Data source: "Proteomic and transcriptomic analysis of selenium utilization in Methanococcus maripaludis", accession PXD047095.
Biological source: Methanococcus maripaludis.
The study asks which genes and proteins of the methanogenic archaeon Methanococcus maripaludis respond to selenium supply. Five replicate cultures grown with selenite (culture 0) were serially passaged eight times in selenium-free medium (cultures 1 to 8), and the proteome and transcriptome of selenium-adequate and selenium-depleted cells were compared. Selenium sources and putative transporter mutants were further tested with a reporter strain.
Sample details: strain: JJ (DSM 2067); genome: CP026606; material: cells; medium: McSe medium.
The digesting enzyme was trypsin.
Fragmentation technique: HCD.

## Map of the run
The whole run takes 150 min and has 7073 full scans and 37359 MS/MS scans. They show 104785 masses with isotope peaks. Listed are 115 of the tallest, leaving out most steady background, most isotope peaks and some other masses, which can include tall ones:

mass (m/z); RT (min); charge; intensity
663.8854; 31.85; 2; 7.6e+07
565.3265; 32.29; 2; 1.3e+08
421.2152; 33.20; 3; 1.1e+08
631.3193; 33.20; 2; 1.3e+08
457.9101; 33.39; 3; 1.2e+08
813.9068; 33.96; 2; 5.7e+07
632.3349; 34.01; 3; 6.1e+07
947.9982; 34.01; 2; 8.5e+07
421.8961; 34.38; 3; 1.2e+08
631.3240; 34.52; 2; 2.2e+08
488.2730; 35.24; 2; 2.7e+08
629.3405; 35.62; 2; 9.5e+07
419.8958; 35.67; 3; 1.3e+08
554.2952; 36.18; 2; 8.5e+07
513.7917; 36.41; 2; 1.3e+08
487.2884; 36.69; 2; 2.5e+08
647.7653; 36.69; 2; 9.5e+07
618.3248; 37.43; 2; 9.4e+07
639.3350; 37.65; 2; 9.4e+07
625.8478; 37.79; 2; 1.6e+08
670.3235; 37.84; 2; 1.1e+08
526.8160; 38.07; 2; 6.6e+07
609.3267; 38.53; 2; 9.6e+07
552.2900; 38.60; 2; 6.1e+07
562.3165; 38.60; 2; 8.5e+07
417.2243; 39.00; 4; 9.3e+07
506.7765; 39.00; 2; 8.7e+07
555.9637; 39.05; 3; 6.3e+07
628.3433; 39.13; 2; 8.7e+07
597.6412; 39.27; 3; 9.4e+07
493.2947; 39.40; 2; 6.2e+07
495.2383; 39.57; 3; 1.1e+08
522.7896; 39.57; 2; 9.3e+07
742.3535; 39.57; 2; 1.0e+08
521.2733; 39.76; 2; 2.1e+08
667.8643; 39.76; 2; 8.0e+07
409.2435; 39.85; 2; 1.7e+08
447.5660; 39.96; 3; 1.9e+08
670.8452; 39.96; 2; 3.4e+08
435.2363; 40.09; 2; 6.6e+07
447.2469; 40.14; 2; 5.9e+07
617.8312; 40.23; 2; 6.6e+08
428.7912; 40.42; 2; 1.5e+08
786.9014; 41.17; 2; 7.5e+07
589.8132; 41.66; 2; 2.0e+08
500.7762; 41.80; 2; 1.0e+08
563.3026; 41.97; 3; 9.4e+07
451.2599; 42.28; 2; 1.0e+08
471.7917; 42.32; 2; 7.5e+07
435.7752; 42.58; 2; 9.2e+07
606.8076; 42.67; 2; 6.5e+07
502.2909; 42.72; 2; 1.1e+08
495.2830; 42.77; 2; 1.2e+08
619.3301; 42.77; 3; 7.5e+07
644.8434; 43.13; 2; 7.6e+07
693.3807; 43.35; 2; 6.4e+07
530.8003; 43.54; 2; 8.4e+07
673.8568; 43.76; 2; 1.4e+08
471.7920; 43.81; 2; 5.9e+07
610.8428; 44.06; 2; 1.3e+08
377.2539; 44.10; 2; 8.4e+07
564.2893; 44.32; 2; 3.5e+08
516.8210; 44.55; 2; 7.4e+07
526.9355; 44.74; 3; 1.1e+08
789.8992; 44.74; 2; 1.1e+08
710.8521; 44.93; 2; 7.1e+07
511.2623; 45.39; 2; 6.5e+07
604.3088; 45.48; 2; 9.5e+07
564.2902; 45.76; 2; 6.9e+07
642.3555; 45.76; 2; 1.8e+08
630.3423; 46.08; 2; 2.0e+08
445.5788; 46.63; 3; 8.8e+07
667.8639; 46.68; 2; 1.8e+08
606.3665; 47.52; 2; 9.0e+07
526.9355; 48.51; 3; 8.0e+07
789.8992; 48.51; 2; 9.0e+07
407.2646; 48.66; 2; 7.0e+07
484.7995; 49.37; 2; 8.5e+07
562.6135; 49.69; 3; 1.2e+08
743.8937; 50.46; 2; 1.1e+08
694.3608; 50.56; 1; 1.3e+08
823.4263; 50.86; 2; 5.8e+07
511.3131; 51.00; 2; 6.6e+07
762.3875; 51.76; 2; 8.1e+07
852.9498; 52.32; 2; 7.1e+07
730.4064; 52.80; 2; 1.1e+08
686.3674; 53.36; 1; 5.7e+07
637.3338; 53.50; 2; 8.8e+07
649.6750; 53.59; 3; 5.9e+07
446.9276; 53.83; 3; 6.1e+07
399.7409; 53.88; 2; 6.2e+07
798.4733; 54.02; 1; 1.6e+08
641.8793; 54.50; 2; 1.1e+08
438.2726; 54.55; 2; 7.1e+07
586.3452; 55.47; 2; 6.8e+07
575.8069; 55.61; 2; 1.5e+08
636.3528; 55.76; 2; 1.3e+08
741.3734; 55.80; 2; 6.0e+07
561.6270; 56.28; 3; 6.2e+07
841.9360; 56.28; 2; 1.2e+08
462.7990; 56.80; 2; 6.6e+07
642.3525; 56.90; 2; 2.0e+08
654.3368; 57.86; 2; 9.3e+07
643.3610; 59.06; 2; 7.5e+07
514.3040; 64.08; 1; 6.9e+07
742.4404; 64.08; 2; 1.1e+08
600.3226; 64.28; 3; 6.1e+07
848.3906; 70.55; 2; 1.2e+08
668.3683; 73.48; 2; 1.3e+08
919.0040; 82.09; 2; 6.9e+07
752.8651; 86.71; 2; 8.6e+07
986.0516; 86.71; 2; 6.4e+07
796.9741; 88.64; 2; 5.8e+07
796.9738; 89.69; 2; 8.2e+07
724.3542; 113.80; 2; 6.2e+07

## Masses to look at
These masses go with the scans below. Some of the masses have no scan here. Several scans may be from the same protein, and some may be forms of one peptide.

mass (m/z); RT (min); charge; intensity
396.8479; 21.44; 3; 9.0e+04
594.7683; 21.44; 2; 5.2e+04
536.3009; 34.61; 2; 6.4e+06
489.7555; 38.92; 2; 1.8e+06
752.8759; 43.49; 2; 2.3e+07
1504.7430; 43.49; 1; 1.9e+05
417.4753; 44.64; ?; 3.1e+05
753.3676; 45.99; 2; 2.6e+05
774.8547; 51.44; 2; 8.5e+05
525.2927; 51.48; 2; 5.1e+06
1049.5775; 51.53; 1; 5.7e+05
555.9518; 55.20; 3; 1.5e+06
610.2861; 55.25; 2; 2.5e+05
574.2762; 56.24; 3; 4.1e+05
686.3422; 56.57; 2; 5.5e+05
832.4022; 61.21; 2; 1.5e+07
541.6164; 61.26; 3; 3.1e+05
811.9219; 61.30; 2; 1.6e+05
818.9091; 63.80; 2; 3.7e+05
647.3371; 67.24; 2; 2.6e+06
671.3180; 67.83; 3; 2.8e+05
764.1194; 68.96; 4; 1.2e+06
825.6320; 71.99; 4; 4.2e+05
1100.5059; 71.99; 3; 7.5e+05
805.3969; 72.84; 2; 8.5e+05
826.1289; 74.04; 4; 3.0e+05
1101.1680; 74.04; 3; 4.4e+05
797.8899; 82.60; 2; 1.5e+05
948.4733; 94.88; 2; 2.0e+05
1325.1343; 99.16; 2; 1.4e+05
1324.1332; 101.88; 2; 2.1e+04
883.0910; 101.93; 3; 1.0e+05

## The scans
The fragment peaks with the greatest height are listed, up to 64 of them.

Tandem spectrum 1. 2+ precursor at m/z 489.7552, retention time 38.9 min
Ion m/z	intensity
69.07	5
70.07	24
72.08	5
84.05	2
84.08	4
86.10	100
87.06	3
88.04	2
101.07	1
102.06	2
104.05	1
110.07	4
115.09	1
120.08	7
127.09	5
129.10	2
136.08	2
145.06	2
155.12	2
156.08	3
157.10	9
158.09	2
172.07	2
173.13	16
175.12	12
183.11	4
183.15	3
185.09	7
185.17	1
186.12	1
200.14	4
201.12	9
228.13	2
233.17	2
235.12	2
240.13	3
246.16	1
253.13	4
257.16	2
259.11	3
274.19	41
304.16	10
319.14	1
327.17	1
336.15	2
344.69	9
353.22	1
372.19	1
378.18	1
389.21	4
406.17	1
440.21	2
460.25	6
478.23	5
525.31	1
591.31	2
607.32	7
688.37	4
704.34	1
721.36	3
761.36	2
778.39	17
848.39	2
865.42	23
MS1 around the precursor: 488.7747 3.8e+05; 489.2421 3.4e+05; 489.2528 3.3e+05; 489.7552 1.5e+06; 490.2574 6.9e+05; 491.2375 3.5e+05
Assignment: ISGNFADVR (99%)
Source protein: O-phosphoserine--tRNA(Cys) ligase (sepS, Q6LZE1)
Peak labels:
- 175.12: y1
- 274.19: y2
- 389.21: y3
- 460.25: y4
- 607.32: y5
- 304.16: y5++
- 721.36: y6
- 778.39: y7
- 865.42: y8
- 201.12: b2
- 372.19: b4
- 158.09: y1-NH3
- 257.16: y2-NH3
- 704.34: y6-NH3
- 761.36: y7-NH3
- 848.39: y8-NH3
- 183.11: b2-H2O
- 240.13: b3-H2O
- 173.13: a2
- 145.06: internal SG
- 172.07: internal GN
- 259.11: internal SGN
- 319.14: internal GNF
- 406.17: internal SGNF
- 72.08: Imm-V
- 86.10: Imm-L/I
- 87.06: Imm-N
- 88.04: Imm-D
- 120.08: Imm-F

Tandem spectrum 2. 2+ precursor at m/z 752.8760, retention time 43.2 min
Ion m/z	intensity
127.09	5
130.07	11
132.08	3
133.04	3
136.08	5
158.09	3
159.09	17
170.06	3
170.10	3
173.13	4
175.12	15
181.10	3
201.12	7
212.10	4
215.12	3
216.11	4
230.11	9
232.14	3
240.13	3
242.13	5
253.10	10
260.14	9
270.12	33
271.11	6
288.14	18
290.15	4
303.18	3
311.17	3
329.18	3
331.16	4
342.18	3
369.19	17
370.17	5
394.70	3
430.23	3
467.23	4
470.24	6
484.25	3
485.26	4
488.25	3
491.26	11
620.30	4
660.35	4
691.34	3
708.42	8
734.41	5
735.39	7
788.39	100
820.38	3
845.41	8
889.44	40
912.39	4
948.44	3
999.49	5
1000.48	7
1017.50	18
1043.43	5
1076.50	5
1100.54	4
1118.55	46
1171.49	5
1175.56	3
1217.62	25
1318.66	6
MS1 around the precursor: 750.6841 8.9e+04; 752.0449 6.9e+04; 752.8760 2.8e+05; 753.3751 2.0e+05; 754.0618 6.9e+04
Assignment: WTVTQTPAESTAGR (99%)
Source protein: Ribonucleoside-triphosphate reductase (nrdD, A0A2L1CA64)
Peak labels:
- 175.12: y1
- 232.14: y2
- 303.18: y3
- 491.26: y5
- 620.30: y6
- 691.34: y7
- 788.39: y8
- 394.70: y8++
- 889.44: y9
- 1017.50: y10
- 1118.55: y11
- 1217.62: y12
- 1318.66: y13
- 288.14: b2
- 488.25: b4
- 158.09: y1-NH3
- 999.49: y10-H2O
- 1000.48: y10-NH3
- 1100.54: y11-H2O
- 270.12: b2-H2O
- 369.19: b3-H2O
- 470.24: b4-H2O
- 260.14: a2
- 173.13: internal TV-CO
- 201.12: internal TV
- 212.10: internal TQ-H2O
- 230.11: internal TQ
- 311.17: internal VTQ-H2O
- 329.18: internal VTQ
- 331.16: internal TQT
- 430.23: internal TVTQ
- 159.09: Imm-W

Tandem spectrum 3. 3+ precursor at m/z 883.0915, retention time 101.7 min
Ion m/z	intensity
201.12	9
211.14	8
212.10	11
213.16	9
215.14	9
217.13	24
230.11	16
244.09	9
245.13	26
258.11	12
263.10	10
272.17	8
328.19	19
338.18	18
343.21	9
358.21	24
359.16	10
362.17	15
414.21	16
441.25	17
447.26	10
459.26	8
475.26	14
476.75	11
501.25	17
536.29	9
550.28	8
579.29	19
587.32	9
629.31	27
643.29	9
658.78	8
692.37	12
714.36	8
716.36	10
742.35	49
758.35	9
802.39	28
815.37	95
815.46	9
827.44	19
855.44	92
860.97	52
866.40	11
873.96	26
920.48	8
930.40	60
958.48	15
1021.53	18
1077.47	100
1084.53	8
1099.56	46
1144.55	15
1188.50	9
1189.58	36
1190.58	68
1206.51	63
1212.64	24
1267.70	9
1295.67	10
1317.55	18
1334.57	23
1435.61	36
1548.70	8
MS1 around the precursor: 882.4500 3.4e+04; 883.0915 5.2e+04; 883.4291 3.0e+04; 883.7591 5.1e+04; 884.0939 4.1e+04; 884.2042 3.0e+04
Assignment: LYHDNVLPFLTQEFDGEQYYR (99%)
Source protein: Ribonucleoside-triphosphate reductase (nrdD, A0A2L1CA64)
Peak labels:
- 338.18: y2
- 501.25: y3
- 629.31: y4
- 758.35: y5
- 815.37: y6
- 930.40: y7
- 1077.47: y8
- 1206.51: y9
- 1334.57: y10
- 1435.61: y11
- 1548.70: y12
- 414.21: b3
- 643.29: b5
- 742.35: b6
- 855.44: b7
- 476.75: b8++
- 1099.56: b9
- 550.28: b9++
- 1212.64: b10
- 1188.50: y9-H2O
- 1317.55: y10-NH3
- 658.78: y10-H2O++
- 1295.67: b11-H2O
- 714.36: a6
- 827.44: a7
- 211.14: internal LP
- 212.10: internal TQ-H2O
- 213.16: internal VL
- 215.14: internal LT
- 217.13: internal PF-CO
- 230.11: internal TQ
- 245.13: internal PF
- 258.11: internal QE
- 263.10: internal FD
- 358.21: internal LPF
- 359.16: internal TQE
- 459.26: internal PFLT
- 587.32: internal PFLTQ
- 716.36: internal PFLTQE

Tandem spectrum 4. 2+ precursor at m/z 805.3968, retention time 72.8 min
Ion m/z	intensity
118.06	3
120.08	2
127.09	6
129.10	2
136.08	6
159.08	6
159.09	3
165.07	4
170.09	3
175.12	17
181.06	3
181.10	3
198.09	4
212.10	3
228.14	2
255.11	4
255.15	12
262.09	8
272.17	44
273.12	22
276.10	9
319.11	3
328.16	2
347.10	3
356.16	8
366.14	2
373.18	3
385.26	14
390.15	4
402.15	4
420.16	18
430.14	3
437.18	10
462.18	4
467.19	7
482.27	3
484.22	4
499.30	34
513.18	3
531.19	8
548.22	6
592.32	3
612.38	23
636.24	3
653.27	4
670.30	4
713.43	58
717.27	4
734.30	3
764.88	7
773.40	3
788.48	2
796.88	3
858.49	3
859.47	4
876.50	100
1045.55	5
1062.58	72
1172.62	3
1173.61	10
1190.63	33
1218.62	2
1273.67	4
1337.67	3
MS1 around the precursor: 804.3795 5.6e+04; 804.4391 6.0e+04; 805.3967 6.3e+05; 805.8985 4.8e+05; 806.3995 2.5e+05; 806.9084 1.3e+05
Assignment: TGNM(+15.99)QWYTINLPR (50%); or TGNM(+15.99)QWYTLNLPR (50%)
Source protein: Ribonucleoside-triphosphate reductase (nrdD, A0A2L1CA64)
Peak labels for the leading candidate:
- 175.12: y1
- 272.17: y2
- 385.26: y3
- 499.30: y4
- 612.38: y5
- 713.43: y6
- 876.50: y7
- 1062.58: y8
- 1190.63: y9
- 1337.67: y10
- 159.08: b2
- 273.12: b3
- 420.16: b4
- 548.22: b5
- 734.30: b6
- 255.15: y2-NH3
- 482.27: y4-NH3
- 858.49: y7-H2O
- 859.47: y7-NH3
- 1045.55: y8-NH3
- 1172.62: y9-H2O
- 1173.61: y9-NH3
- 1273.67: y10-CH4SO
- 255.11: b3-H2O
- 356.16: b4-CH4SO
- 402.15: b4-H2O
- 484.22: b5-CH4SO
- 531.19: b5-NH3
- 670.30: b6-CH4SO
- 717.27: b6-NH3
- 773.40: precursor-CH4SO++
- 796.88: precursor-NH3++
- 228.14: internal IN
- 262.09: internal NM(+15.99)
- 276.10: internal M(+15.99)Q
- 319.11: internal GNM(+15.99)
- 390.15: internal NM(+15.99)Q
- 462.18: internal M(+15.99)QW
- 136.08: Imm-Y
- 159.09: Imm-W

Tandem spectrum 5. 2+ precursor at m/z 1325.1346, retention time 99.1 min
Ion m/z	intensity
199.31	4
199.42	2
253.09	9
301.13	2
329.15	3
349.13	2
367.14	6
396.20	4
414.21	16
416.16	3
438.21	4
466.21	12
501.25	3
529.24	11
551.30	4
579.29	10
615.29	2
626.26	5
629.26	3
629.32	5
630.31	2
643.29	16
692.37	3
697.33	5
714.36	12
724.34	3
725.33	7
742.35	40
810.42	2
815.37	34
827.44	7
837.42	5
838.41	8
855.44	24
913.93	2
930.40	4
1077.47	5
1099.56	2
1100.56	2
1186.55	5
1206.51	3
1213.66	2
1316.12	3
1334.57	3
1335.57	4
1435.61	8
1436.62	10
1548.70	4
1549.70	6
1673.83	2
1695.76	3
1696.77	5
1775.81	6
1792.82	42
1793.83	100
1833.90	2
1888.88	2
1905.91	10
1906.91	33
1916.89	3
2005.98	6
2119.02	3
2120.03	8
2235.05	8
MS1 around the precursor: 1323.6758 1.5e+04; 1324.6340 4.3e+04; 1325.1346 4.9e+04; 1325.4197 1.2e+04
Assignment: LYHDNVLPFLTQEFDGEQYYR with an M+2 precursor (99%)
Source protein: Ribonucleoside-triphosphate reductase (nrdD, A0A2L1CA64)
Peak labels:
- 501.25: y3
- 815.37: y6
- 930.40: y7
- 1077.47: y8
- 1206.51: y9
- 1334.57: y10
- 1435.61: y11
- 1548.70: y12
- 1695.76: y13
- 1792.82: y14
- 1905.91: y15
- 2119.02: y17
- 414.21: b3
- 529.24: b4
- 643.29: b5
- 742.35: b6
- 855.44: b7
- 1099.56: b9
- 1775.81: y14-NH3
- 1888.88: y15-NH3
- 396.20: b3-H2O
- 626.26: b5-NH3
- 724.34: b6-H2O
- 725.33: b6-NH3
- 838.41: b7-NH3
- 615.29: a5
- 714.36: a6
- 827.44: a7
- 253.09: internal HD
- 301.13: internal YH
- 329.15: internal DNV
- 367.14: internal HDN
- 416.16: internal YHD
- 466.21: internal HDNV
- 1100.56: b9 iso1
- 1335.57: y10 iso1
- 1436.62: y11 iso1
- 1549.70: y12 iso1
- 1696.77: y13 iso1
- 1793.83: y14 iso1
- 1906.91: y15 iso1
- 2120.03: y17 iso1

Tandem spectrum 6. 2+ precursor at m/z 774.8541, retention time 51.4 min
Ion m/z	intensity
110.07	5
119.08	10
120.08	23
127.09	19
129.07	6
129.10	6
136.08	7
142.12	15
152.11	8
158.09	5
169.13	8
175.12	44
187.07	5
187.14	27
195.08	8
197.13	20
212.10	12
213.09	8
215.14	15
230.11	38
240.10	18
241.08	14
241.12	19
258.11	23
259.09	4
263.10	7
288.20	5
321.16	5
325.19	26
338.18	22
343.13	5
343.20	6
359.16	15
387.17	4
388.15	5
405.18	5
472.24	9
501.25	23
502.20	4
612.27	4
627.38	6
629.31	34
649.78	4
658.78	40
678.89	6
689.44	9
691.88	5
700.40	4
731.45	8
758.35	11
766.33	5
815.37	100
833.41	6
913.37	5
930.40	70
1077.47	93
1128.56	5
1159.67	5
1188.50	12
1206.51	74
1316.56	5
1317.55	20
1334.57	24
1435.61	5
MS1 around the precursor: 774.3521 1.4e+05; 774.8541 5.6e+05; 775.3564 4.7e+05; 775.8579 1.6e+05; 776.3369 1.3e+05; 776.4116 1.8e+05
Against scan 3, this peptide measures about 1098.56 Da lighter. Recurring here: scan 3's y4, y5, y6, y7, y8, y9, y10 and y11.
Assignment: LTQEFDGEQYYR (99%)
Source protein: Ribonucleoside-triphosphate reductase (nrdD, A0A2L1CA64)
Peak labels:
- 175.12: y1
- 338.18: y2
- 501.25: y3
- 629.31: y4
- 758.35: y5
- 815.37: y6
- 930.40: y7
- 1077.47: y8
- 1206.51: y9
- 1334.57: y10
- 1435.61: y11
- 215.14: b2
- 343.20: b3
- 472.24: b4
- 158.09: y1-NH3
- 321.16: y2-NH3
- 612.27: y4-NH3
- 913.37: y7-NH3
- 1188.50: y9-H2O
- 1316.56: y10-H2O
- 1317.55: y10-NH3
- 658.78: y10-H2O++
- 197.13: b2-H2O
- 325.19: b3-H2O
- 187.14: a2
- 766.33: precursor-NH3++
- 187.07: internal GE
- 212.10: internal TQ-H2O
- 230.11: internal TQ
- 240.10: internal QE-H2O
- 258.11: internal QE
- 263.10: internal FD
- 359.16: internal TQE
- 387.17: internal QEF-H2O
- 405.18: internal QEF
- 120.08: Imm-F
- 136.08: Imm-Y

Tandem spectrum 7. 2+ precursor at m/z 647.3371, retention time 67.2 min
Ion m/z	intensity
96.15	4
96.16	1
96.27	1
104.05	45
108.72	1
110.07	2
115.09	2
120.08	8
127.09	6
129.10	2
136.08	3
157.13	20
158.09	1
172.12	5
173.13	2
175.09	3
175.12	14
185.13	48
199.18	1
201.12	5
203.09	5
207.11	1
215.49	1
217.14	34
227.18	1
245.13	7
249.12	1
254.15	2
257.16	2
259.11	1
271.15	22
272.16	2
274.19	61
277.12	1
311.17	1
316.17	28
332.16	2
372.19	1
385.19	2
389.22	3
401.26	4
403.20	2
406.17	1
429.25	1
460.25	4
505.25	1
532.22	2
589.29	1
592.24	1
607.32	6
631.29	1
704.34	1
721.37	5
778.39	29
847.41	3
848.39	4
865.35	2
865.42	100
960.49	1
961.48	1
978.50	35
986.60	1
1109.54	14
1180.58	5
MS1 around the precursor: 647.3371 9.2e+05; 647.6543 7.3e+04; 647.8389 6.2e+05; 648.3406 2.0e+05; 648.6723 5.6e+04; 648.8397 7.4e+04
Compared with scan 1, the neutral mass is about 315.16 Da heavier. Recurring here: that scan's y1, y2, y3, y4, y5, y6, y7 and y8.
Assignment: LAMISGNFADVR (99%)
Source protein: O-phosphoserine--tRNA(Cys) ligase (sepS, Q6LZE1)
Peak labels:
- 175.12: y1
- 274.19: y2
- 389.22: y3
- 460.25: y4
- 607.32: y5
- 721.37: y6
- 778.39: y7
- 865.42: y8
- 978.50: y9
- 1109.54: y10
- 1180.58: y11
- 185.13: b2
- 316.17: b3
- 429.25: b4
- 158.09: y1-NH3
- 257.16: y2-NH3
- 372.19: y3-NH3
- 704.34: y6-NH3
- 847.41: y8-H2O
- 848.39: y8-NH3
- 960.49: y9-H2O
- 961.48: y9-NH3
- 157.13: a2
- 401.26: a4
- 173.13: internal IS-CO
- 175.09: internal AM-CO
- 201.12: internal IS
- 203.09: internal AM
- 217.14: internal MI-CO
- 245.13: internal MI
- 259.11: internal SGN
- 332.16: internal MIS
- 403.20: internal AMIS
- 406.17: internal SGNF
- 104.05: Imm-M
- 120.08: Imm-F

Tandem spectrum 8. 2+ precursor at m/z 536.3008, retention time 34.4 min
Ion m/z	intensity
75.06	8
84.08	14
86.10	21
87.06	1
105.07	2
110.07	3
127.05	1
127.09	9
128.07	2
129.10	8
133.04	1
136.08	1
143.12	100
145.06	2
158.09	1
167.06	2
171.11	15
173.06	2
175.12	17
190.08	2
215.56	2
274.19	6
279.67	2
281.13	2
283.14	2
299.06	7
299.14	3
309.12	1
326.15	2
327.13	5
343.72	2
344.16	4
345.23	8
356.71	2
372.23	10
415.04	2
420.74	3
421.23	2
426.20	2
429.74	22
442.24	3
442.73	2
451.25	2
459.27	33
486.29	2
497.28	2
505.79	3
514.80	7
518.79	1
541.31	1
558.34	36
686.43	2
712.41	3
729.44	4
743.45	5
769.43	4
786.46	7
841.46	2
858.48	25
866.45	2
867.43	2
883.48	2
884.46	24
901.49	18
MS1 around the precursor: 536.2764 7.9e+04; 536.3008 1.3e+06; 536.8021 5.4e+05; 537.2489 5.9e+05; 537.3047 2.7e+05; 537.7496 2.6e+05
Assignment: unknown

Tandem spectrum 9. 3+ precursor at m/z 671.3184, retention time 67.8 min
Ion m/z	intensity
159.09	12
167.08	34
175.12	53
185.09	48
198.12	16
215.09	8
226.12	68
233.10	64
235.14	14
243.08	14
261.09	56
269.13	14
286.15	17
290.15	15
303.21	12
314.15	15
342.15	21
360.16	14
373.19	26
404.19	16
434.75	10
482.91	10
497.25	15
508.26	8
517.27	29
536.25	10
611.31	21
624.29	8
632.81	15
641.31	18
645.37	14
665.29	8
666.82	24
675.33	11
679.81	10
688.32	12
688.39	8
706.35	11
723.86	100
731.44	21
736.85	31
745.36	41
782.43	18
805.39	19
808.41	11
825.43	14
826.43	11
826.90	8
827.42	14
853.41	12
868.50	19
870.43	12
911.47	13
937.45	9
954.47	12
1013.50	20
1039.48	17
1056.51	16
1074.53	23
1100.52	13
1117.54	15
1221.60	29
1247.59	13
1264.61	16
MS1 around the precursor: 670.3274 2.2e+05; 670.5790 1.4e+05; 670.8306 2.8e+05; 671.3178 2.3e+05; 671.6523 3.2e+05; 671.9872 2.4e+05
Assignment: not identified

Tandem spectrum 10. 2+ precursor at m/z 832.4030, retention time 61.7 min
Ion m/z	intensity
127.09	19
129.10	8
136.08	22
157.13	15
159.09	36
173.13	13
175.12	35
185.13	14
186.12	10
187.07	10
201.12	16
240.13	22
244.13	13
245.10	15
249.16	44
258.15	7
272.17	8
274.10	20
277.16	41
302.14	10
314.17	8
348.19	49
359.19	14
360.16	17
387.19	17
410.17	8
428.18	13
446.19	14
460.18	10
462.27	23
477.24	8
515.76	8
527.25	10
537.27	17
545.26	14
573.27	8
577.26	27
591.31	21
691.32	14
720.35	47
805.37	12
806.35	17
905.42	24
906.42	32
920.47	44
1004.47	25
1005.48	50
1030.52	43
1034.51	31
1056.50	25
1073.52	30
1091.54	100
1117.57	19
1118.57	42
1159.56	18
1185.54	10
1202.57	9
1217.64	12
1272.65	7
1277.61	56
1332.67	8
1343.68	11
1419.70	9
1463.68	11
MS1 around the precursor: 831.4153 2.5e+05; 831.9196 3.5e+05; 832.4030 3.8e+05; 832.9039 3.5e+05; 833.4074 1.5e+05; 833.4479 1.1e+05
Assignment: LSGEWGNSIEESSLR (99%)
Source protein: Ribonucleoside-triphosphate reductase (nrdD, A0A2L1CA64)
Peak labels:
- 175.12: y1
- 462.27: y4
- 591.31: y5
- 720.35: y6
- 920.47: y8
- 1034.51: y9
- 1091.54: y10
- 1277.61: y11
- 1463.68: y13
- 201.12: b2
- 258.15: b3
- 387.19: b4
- 573.27: b5
- 1073.52: y10-H2O
- 537.27: y10-H2O++
- 240.13: b3-H2O
- 173.13: a2
- 359.19: a4
- 274.10: internal SGE
- 460.18: internal SGEW
- 159.09: Imm-W
Likely co-fragmented peptide: SGVSDVIVVDEQC(+57.02)VR/2 at m/z 831.42, with b3 244.13, b5 446.19, b6 545.26, y5 691.32, y6 806.35, y7 905.42, y9 1117.57

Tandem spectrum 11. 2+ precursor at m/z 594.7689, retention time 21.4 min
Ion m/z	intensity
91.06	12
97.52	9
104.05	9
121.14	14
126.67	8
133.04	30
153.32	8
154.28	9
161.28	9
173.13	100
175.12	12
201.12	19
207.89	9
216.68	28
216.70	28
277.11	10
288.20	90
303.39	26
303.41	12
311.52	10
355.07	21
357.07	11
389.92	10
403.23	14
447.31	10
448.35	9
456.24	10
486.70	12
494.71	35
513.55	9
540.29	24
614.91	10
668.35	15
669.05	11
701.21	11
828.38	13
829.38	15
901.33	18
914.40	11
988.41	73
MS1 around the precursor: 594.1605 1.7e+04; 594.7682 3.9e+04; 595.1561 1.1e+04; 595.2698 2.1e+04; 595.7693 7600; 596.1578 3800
Assignment: TVC(+57.02)C(+57.02)QHDLR (99%)
Source protein: Ribonucleoside-triphosphate reductase (nrdD, A0A2L1CA64)
Peak labels:
- 175.12: y1
- 288.20: y2
- 403.23: y3
- 540.29: y4
- 668.35: y5
- 828.38: y6
- 988.41: y7
- 494.71: y7++
- 201.12: b2
- 901.33: b7
- 173.13: a2
- 133.04: Imm-C(cam)

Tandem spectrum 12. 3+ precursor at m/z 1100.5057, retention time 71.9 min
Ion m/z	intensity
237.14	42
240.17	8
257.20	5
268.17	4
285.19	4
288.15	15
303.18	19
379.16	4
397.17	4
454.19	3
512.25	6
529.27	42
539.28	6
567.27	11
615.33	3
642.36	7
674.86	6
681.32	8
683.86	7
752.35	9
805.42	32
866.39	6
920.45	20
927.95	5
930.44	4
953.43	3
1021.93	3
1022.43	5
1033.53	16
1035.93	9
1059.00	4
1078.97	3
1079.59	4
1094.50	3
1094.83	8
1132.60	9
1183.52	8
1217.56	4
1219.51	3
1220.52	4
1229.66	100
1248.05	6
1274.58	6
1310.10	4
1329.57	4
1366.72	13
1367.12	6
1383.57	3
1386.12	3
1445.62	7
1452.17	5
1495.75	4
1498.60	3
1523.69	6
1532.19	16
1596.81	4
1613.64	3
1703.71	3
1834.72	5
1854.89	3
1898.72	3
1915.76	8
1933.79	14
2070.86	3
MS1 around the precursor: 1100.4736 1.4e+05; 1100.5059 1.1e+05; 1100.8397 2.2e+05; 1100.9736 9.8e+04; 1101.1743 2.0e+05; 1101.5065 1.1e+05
Assignment: HVC(+57.02)GLNANSTEFDEETEHPVIDYIPEQR (99%)
Source protein: CTP synthase (pyrG, A0A7J9S9B2)
Peak labels:
- 303.18: y2
- 529.27: y4
- 642.36: y5
- 805.42: y6
- 920.45: y7
- 1033.53: y8
- 1132.60: y9
- 1229.66: y10
- 615.33: y10++
- 1366.72: y11
- 683.86: y11++
- 1495.75: y12
- 1596.81: y13
- 1854.89: y15
- 927.95: y15++
- 1059.00: y17++
- 1217.56: y20++
- 1274.58: y21++
- 1310.10: y22++
- 1367.12: y23++
- 1452.17: y25++
- 1532.19: y26++
- 237.14: b2
- 397.17: b3
- 454.19: b4
- 567.27: b5
- 681.32: b6
- 752.35: b7
- 866.39: b8
- 953.43: b9
- 1183.52: b11
- 1445.62: b13
- 1703.71: b15
- 1933.79: b17
- 2070.86: b18
- 1035.93: b18++
- 1248.05: b22++
- 1329.57: b23++
- 1386.12: b24++
- 512.25: y4-NH3
- 674.86: y11-H2O++
- 379.16: b3-H2O
- 539.28: a5
- 1094.50: precursor-H2O+++
- 1094.83: precursor-NH3+++

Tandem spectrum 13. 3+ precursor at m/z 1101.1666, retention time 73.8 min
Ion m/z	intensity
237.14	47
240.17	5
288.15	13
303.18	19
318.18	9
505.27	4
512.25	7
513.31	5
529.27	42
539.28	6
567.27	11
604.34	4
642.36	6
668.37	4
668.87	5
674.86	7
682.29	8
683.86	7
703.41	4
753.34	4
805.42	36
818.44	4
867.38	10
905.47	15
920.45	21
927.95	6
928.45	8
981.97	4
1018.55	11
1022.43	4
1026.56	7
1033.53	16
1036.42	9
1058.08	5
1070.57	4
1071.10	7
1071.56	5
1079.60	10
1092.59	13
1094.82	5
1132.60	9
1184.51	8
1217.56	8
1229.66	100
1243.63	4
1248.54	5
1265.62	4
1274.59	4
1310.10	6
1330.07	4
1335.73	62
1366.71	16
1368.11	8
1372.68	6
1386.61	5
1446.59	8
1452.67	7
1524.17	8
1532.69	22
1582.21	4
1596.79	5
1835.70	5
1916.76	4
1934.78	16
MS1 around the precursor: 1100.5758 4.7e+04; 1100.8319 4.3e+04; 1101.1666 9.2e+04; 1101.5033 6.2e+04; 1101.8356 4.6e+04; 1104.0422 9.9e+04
Assignment: HVC(+57.02)GLN(+0.98)ANSTEFDEETEHPVIDYIPEQR with an M+1 precursor (90%)
Source protein: CTP synthase (pyrG, A0A7J9S9B2)
Peak labels:
- 303.18: y2
- 529.27: y4
- 642.36: y5
- 805.42: y6
- 920.45: y7
- 1033.53: y8
- 1132.60: y9
- 1229.66: y10
- 1366.71: y11
- 683.86: y11++
- 1596.79: y13
- 927.95: y15++
- 1217.56: y20++
- 1274.59: y21++
- 1310.10: y22++
- 1452.67: y25++
- 1532.69: y26++
- 1582.21: y27++
- 237.14: b2
- 567.27: b5
- 682.29: b6
- 753.34: b7
- 867.38: b8
- 1184.51: b11
- 1446.59: b13
- 1934.78: b17
- 1036.42: b18++
- 1248.54: b22++
- 1330.07: b23++
- 1386.61: b24++
- 512.25: y4-NH3
- 674.86: y11-H2O++
- 1524.17: y26-NH3++
- 1916.76: b17-H2O
- 539.28: a5
- 1094.82: precursor-H2O+++
- 928.45: y15++ iso1

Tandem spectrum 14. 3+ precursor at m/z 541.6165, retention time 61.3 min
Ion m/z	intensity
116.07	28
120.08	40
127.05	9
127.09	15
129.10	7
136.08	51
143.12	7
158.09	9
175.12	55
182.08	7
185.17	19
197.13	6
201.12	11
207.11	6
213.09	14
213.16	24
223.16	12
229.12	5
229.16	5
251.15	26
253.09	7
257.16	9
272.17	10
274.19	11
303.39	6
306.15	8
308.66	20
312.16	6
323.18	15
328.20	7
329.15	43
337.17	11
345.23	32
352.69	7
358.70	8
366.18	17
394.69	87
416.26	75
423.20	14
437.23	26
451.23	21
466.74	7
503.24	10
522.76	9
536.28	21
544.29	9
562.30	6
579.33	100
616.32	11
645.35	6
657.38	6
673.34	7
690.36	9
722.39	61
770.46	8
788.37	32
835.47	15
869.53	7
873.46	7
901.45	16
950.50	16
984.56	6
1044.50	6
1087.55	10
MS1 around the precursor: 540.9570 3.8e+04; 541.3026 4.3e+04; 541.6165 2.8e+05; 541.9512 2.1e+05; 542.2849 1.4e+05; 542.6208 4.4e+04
Assignment: GDIHLHDLE(+14.02)YAAVR (90%)
Source protein: Ribonucleoside-triphosphate reductase (nrdD, A0A2L1CA64)
Peak labels:
- 175.12: y1
- 274.19: y2
- 345.23: y3
- 416.26: y4
- 579.33: y5
- 722.39: y6
- 835.47: y7
- 950.50: y8
- 1087.55: y9
- 544.29: y9++
- 423.20: b4
- 536.28: b5
- 673.34: b6
- 337.17: b6++
- 788.37: b7
- 394.69: b7++
- 901.45: b8
- 451.23: b8++
- 1044.50: b9
- 522.76: b9++
- 158.09: y1-NH3
- 257.16: y2-NH3
- 328.20: y3-NH3
- 562.30: y5-NH3
- 352.69: y6-H2O++
- 645.35: a6
- 873.46: a8
- 201.12: internal DI-CO
- 223.16: internal IH-CO
- 229.12: internal DI
- 251.15: internal IH
- 253.09: internal HD
- 306.15: internal YAA
- 366.18: internal DIH
- 503.24: internal HLHD
- 136.08: Imm-Y

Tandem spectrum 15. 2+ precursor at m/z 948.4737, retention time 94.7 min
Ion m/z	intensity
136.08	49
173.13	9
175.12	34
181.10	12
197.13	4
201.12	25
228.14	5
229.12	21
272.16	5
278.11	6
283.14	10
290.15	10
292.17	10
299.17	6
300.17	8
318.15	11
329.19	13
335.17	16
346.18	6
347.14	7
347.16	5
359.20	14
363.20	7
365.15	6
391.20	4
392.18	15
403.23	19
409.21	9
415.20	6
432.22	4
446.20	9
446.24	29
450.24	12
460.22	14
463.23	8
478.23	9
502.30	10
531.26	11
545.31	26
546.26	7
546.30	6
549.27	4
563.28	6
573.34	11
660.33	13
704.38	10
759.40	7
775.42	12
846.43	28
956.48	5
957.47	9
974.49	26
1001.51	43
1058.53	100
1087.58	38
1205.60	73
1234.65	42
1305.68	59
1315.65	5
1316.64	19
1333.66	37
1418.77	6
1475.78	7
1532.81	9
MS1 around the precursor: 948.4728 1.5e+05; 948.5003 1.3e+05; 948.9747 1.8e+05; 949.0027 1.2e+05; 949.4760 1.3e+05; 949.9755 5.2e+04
Assignment: DIYK(+43.01)QFGPEAMAVLDR (90%)
Source protein: O-phosphoserine--tRNA(Cys) ligase (sepS, Q6LZE1)
Peak labels:
- 175.12: y1
- 290.15: y2
- 403.23: y3
- 502.30: y4
- 573.34: y5
- 704.38: y6
- 775.42: y7
- 1001.51: y9
- 1058.53: y10
- 1205.60: y11
- 1333.66: y12
- 229.12: b2
- 392.18: b3
- 563.28: b4
- 1315.65: y12-H2O
- 1316.64: y12-NH3
- 546.26: b4-NH3
- 201.12: a2
- 300.17: internal K(+43.01)Q
- 335.17: internal YK(+43.01)
- 463.23: internal YK(+43.01)Q
- 136.08: Imm-Y

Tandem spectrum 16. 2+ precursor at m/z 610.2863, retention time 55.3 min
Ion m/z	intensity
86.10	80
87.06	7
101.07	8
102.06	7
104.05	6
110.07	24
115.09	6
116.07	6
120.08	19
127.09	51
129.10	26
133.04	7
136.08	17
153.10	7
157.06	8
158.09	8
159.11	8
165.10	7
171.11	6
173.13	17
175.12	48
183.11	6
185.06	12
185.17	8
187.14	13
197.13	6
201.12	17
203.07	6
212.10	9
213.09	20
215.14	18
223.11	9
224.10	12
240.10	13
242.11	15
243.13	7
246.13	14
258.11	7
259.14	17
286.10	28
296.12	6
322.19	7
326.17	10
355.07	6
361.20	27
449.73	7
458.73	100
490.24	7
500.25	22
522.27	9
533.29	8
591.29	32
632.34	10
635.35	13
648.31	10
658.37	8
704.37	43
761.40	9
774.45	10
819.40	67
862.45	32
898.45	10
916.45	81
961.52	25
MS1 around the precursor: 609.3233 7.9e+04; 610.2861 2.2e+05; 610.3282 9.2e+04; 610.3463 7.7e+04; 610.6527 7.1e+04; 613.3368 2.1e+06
Assignment: DSTPDLTEWR (99%)
Source protein: CTP synthase (pyrG, A0A7J9S9B2)
Peak labels:
- 175.12: y1
- 361.20: y2
- 490.24: y3
- 591.29: y4
- 704.37: y5
- 819.40: y6
- 916.45: y7
- 458.73: y7++
- 203.07: b2
- 158.09: y1-NH3
- 898.45: y7-H2O
- 449.73: y7-H2O++
- 500.25: y8-H2O++
- 185.06: b2-H2O
- 286.10: b3-H2O
- 187.14: internal LT-CO
- 197.13: internal LT-H2O
- 213.09: internal PD
- 215.14: internal LT
- 326.17: internal PDL
- 86.10: Imm-L/I
- 102.06: Imm-E

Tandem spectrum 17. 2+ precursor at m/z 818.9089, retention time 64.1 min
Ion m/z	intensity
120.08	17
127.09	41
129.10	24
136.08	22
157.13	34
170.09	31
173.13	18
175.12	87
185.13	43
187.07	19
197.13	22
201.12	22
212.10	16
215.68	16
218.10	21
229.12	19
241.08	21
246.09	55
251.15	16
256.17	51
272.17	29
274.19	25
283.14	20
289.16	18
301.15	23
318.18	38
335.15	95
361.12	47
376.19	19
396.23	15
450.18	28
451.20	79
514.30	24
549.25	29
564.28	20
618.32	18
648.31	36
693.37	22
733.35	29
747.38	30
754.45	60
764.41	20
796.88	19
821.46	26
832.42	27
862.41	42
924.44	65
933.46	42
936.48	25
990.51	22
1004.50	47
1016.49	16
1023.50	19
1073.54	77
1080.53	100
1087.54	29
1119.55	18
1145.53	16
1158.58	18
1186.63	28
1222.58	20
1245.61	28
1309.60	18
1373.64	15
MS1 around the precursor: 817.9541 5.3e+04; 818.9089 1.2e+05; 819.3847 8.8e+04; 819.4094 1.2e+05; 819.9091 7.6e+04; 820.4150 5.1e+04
Assignment: (+27.99)-GDIHLHDLEYAAVR (30%)
Source protein: Ribonucleoside-triphosphate reductase (nrdD, A0A2L1CA64), if the peptide is right
Peak labels:
- 175.12: y1
- 274.19: y2
- 821.46: y7
- 936.48: y8
- 1073.54: y9
- 1186.63: y10
- 451.20: b4
- 564.28: b5
- 136.08: Imm-Y

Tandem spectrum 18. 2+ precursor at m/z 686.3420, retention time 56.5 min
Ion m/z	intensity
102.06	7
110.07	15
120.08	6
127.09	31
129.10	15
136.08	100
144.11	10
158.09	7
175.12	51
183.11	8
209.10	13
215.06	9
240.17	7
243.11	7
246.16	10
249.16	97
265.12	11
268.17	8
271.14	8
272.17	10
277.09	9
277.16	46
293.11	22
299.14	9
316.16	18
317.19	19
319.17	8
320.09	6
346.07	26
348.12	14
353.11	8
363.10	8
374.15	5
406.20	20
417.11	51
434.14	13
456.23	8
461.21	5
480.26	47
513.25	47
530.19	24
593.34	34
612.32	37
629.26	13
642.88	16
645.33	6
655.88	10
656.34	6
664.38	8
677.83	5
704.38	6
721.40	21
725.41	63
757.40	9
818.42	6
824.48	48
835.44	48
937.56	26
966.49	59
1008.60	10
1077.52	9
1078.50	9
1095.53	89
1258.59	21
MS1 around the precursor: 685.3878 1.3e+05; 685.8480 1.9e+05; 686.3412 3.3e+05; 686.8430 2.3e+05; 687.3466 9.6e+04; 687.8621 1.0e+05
Assignment: IYEMNQIYAAR (99%)
Source protein: Ribonucleoside-triphosphate reductase (nrdD, A0A2L1CA64)
Peak labels:
- 175.12: y1
- 246.16: y2
- 317.19: y3
- 480.26: y4
- 593.34: y5
- 721.40: y6
- 835.44: y7
- 966.49: y8
- 1095.53: y9
- 1258.59: y10
- 277.16: b2
- 406.20: b3
- 158.09: y1-NH3
- 704.38: y6-NH3
- 818.42: y7-NH3
- 1077.52: y9-H2O
- 1078.50: y9-NH3
- 249.16: a2
- 677.83: precursor-NH3++
- 243.11: internal NQ
- 265.12: internal YE-CO
- 293.11: internal YE
- 374.15: internal MNQ
- 102.06: Imm-E
- 136.08: Imm-Y

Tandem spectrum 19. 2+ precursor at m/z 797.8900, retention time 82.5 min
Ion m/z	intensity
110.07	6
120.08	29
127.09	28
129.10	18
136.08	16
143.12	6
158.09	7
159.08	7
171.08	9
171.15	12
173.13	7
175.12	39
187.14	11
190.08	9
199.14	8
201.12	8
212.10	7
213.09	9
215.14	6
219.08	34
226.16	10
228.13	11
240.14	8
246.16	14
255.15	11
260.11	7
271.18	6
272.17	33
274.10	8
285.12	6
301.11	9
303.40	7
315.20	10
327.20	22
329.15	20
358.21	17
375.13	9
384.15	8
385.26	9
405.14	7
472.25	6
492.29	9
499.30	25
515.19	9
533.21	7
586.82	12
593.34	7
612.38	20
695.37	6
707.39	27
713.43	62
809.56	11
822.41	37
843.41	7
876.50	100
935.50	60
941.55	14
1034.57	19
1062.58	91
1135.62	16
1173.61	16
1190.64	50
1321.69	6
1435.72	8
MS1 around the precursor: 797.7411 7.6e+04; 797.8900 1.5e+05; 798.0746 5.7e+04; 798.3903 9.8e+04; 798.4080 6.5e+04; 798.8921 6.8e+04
Assignment: TGN(+0.98)MQWYTINLPR (75%); or TGN(+0.98)MQWYTLNLPR (20%)
Source protein: Ribonucleoside-triphosphate reductase (nrdD, A0A2L1CA64)
Peak labels for the leading candidate:
- 175.12: y1
- 272.17: y2
- 385.26: y3
- 499.30: y4
- 612.38: y5
- 713.43: y6
- 876.50: y7
- 1062.58: y8
- 1190.64: y9
- 1321.69: y10
- 159.08: b2
- 274.10: b3
- 405.14: b4
- 533.21: b5
- 158.09: y1-NH3
- 255.15: y2-NH3
- 1173.61: y9-NH3
- 586.82: y9-H2O++
- 515.19: b5-H2O
- 187.14: internal TI-CO
- 215.14: internal TI
- 228.13: internal IN
- 260.11: internal MQ
- 375.13: internal N(+0.98)MQ
- 136.08: Imm-Y

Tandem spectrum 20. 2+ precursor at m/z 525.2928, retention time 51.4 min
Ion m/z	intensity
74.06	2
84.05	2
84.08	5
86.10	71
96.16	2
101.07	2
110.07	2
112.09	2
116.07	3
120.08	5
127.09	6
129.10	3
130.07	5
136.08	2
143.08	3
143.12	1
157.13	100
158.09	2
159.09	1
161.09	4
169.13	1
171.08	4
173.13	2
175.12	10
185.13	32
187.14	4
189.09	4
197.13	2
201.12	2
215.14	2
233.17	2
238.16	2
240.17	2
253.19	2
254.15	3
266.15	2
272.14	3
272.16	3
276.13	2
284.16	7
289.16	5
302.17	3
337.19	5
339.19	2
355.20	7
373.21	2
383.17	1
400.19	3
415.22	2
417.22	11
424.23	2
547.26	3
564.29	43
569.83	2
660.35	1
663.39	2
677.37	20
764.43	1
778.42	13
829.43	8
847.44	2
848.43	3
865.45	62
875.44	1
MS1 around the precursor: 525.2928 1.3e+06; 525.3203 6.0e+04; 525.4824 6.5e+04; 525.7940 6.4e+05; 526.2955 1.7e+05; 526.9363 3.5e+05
Assignment: AISTLFQNR (99%)
Source protein: DNA-binding HxlR family transcriptional regulator (HNP96_001352, A0A7J9SBM7)
Peak labels:
- 175.12: y1
- 289.16: y2
- 417.22: y3
- 564.29: y4
- 677.37: y5
- 339.19: y5++
- 778.42: y6
- 865.45: y7
- 185.13: b2
- 272.16: b3
- 373.21: b4
- 158.09: y1-NH3
- 272.14: y2-NH3
- 400.19: y3-NH3
- 547.26: y4-NH3
- 660.35: y5-NH3
- 847.44: y7-H2O
- 848.43: y7-NH3
- 424.23: y7-H2O++
- 254.15: b3-H2O
- 355.20: b4-H2O
- 157.13: a2
- 161.09: internal ST-CO
- 171.08: internal ST-H2O
- 173.13: internal IS-CO
- 187.14: internal TL-CO
- 189.09: internal ST
- 197.13: internal TL-H2O
- 201.12: internal IS
- 215.14: internal TL
- 276.13: internal FQ
- 284.16: internal IST-H2O
- 302.17: internal IST
- 74.06: Imm-T
- 84.05: Imm-Q-NH3
- 86.10: Imm-L/I
- 101.07: Imm-Q
- 112.09: Imm-R-NH3
- 120.08: Imm-F

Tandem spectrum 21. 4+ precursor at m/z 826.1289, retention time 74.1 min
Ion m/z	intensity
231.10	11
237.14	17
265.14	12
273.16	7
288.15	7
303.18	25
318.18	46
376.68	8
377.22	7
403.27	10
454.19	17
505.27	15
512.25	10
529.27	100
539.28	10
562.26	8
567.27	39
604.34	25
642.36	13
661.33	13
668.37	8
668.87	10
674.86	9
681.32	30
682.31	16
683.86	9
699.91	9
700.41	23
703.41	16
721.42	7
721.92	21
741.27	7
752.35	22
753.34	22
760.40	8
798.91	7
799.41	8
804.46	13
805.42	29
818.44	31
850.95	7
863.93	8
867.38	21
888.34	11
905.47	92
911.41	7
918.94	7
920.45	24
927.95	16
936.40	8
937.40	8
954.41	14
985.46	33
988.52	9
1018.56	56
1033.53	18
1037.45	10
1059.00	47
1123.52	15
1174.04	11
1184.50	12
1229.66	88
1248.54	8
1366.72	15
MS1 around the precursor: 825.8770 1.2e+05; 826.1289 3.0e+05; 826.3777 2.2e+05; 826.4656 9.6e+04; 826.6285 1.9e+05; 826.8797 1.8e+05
Assignment: HVC(+57.02)GLNAN(+0.98)STEFDEETEHPVIDYIPEQR with an M+1 precursor (85%)
Source protein: CTP synthase (pyrG, A0A7J9S9B2)
Peak labels:
- 303.18: y2
- 529.27: y4
- 265.14: y4++
- 642.36: y5
- 805.42: y6
- 920.45: y7
- 1033.53: y8
- 1229.66: y10
- 1366.72: y11
- 683.86: y11++
- 798.91: y13++
- 927.95: y15++
- 985.46: y16++
- 1059.00: y17++
- 1123.52: y18++
- 1174.04: y19++
- 237.14: b2
- 454.19: b4
- 567.27: b5
- 681.32: b6
- 752.35: b7
- 376.68: b7++
- 867.38: b8
- 954.41: b9
- 1184.50: b11
- 1248.54: b22++
- 512.25: y4-NH3
- 674.86: y11-H2O++
- 918.94: y15-H2O++
- 936.40: b9-H2O
- 1037.45: b10-H2O
- 539.28: a5
- 231.10: internal TE
- 799.41: y13++ iso1
- 937.40: b9-H2O iso1

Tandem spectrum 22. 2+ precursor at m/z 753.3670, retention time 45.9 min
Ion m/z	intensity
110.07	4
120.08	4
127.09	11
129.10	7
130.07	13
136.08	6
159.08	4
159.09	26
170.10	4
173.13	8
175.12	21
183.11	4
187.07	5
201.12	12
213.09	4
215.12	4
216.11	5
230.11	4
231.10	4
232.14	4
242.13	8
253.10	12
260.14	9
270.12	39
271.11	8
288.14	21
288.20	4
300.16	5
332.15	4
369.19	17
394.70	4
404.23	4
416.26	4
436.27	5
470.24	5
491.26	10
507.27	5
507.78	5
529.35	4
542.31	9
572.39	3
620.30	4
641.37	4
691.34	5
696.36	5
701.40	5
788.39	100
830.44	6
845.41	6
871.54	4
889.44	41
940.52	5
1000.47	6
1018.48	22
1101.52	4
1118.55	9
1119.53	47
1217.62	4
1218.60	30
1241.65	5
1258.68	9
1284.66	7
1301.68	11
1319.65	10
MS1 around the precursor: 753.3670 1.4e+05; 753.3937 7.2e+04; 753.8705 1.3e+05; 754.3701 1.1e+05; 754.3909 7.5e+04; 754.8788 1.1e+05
Compared with scan 2, this peptide measures about 0.98 Da heavier. The peaks in common include scan 2's y1, y2, y5, y6, y7, y8, y8++ and y9. Moved by the same mass: scan 2's y10 to 1018.48, y11 to 1119.53, y12 to 1218.60, y13 to 1319.65.
Assignment: WTVTQ(+0.98)TPAESTAGR (99%)
Source protein: Ribonucleoside-triphosphate reductase (nrdD, A0A2L1CA64)
Peak labels:
- 175.12: y1
- 232.14: y2
- 404.23: y4
- 491.26: y5
- 620.30: y6
- 691.34: y7
- 788.39: y8
- 394.70: y8++
- 889.44: y9
- 1018.48: y10
- 1119.53: y11
- 1218.60: y12
- 1319.65: y13
- 288.14: b2
- 1000.47: y10-H2O
- 1101.52: y11-H2O
- 270.12: b2-H2O
- 369.19: b3-H2O
- 470.24: b4-H2O
- 260.14: a2
- 173.13: internal TV-CO
- 183.11: internal TV-H2O
- 201.12: internal TV
- 213.09: internal TQ(+0.98)-H2O
- 230.11: internal TAG
- 231.10: internal TQ(+0.98)
- 332.15: internal TQ(+0.98)T
- 159.09: Imm-W

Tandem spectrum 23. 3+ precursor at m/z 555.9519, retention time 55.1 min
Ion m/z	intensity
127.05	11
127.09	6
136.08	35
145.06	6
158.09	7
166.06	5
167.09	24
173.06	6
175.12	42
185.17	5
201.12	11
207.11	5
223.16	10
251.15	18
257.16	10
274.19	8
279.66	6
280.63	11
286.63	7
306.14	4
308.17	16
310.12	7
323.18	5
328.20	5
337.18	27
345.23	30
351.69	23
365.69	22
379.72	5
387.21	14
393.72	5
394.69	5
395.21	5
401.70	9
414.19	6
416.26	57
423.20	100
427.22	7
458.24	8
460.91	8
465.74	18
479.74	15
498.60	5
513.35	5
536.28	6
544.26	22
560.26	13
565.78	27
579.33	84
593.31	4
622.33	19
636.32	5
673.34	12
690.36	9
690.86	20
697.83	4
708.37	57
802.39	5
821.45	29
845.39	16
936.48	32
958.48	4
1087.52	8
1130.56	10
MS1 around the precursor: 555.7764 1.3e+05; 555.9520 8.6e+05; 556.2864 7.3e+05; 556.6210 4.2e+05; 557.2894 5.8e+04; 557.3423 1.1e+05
Compared with scan 14, this peptide measures about 43.01 Da heavier. The peaks in common include scan 14's b4, b5, y1, y2, y3, y4 and y5. Shifted by that mass, divided by the ion's charge: scan 14's b9 to 1087.52, b9++ to 544.26, y9 to 1130.56, y9++ to 565.78.
Assignment: GDIHLH(+57.02)DLEYAAVR (70%); or GDIHLHD(+57.02)LEYAAVR (5%)
Source protein: Ribonucleoside-triphosphate reductase (nrdD, A0A2L1CA64), if the peptide is right
Peak labels for the leading candidate:
- 175.12: y1
- 274.19: y2
- 345.23: y3
- 416.26: y4
- 579.33: y5
- 708.37: y6
- 821.45: y7
- 936.48: y8
- 1130.56: y9
- 565.78: y9++
- 622.33: y10++
- 690.86: y11++
- 460.91: y11+++
- 498.60: y12+++
- 173.06: b2
- 423.20: b4
- 536.28: b5
- 365.69: b6++
- 845.39: b7
- 958.48: b8
- 479.74: b8++
- 1087.52: b9
- 544.26: b9++
- 158.09: y1-NH3
- 257.16: y2-NH3
- 328.20: y3-NH3
- 690.36: y6-H2O
- 414.19: b7-H2O++
- 145.06: a2
- 223.16: internal IH-CO
- 251.15: internal IH
- 306.14: internal YAA
- 308.17: internal LH(+57.02)
- 310.12: internal H(+57.02)D
- 560.26: internal HLH(+57.02)D
- 136.08: Imm-Y

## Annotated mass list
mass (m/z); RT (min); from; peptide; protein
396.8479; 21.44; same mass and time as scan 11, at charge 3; TVC(+57.02)C(+57.02)QHDLR; nrdD
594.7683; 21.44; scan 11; TVC(+57.02)C(+57.02)QHDLR; nrdD
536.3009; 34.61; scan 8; unlabelled; -
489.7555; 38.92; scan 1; ISGNFADVR; sepS
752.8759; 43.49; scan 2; WTVTQTPAESTAGR; nrdD
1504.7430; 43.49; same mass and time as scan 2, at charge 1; WTVTQTPAESTAGR; nrdD
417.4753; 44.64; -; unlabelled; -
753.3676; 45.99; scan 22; WTVTQ(+0.98)TPAESTAGR; nrdD
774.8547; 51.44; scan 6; LTQEFDGEQYYR; nrdD
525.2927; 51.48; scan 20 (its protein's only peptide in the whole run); AISTLFQNR; DNA-binding HxlR family transcriptional regulator (A0A7J9SBM7) (rests on one peptide)
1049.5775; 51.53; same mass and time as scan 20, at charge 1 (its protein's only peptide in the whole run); AISTLFQNR; DNA-binding HxlR family transcriptional regulator (A0A7J9SBM7) (rests on one peptide)
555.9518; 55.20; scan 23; GDIHLH(+57.02)DLEYAAVR (uncertain); nrdD, if the peptide is right
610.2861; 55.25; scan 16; DSTPDLTEWR; pyrG
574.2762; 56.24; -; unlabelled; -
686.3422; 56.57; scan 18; IYEMNQIYAAR; nrdD
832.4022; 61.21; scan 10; LSGEWGNSIEESSLR; nrdD
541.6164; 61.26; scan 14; GDIHLHDLE(+14.02)YAAVR; nrdD
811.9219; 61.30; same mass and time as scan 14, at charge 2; GDIHLHDLE(+14.02)YAAVR; nrdD
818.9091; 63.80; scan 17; (+27.99)-GDIHLHDLEYAAVR (only a guess); nrdD, if the peptide is right
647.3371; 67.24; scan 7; LAMISGNFADVR; sepS
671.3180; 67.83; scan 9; unlabelled; -
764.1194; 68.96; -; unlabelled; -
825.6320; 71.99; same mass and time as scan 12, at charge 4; HVC(+57.02)GLNANSTEFDEETEHPVIDYIPEQR; pyrG
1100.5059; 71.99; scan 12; HVC(+57.02)GLNANSTEFDEETEHPVIDYIPEQR; pyrG
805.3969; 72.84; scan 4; TGNM(+15.99)QWYTINLPR (I or L uncertain); nrdD
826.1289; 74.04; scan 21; HVC(+57.02)GLNAN(+0.98)STEFDEETEHPVIDYIPEQR with an M+1 precursor; pyrG
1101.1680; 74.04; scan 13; HVC(+57.02)GLN(+0.98)ANSTEFDEETEHPVIDYIPEQR with an M+1 precursor; pyrG
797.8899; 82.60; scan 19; TGN(+0.98)MQWYTINLPR (I or L uncertain); nrdD
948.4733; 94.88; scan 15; DIYK(+43.01)QFGPEAMAVLDR; sepS
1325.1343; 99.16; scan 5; LYHDNVLPFLTQEFDGEQYYR with an M+2 precursor; nrdD
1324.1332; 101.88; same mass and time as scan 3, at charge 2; LYHDNVLPFLTQEFDGEQYYR; nrdD
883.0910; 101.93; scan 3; LYHDNVLPFLTQEFDGEQYYR; nrdD

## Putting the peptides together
- Scans 1, 7 and 15: 3 peptides of O-phosphoserine--tRNA(Cys) ligase (sepS, Q6LZE1). These scans cover residues 77-92 and 325-336 of its 537 residues.
- Scans 2, 3, 4, 5, 6, 10, 11, 14, 18, 19 and 22: 8 peptides of Ribonucleoside-triphosphate reductase (nrdD, A0A2L1CA64). These scans cover residues 228-250, 326-336, 456-483, 521-541 and 598-611 of its 770 residues. Scans 17 and 23 may belong here too.
- Scans 12, 13, 16 and 21: 2 peptides of CTP synthase (pyrG, A0A7J9S9B2). These scans cover residues 266-275 and 397-424 of its 533 residues.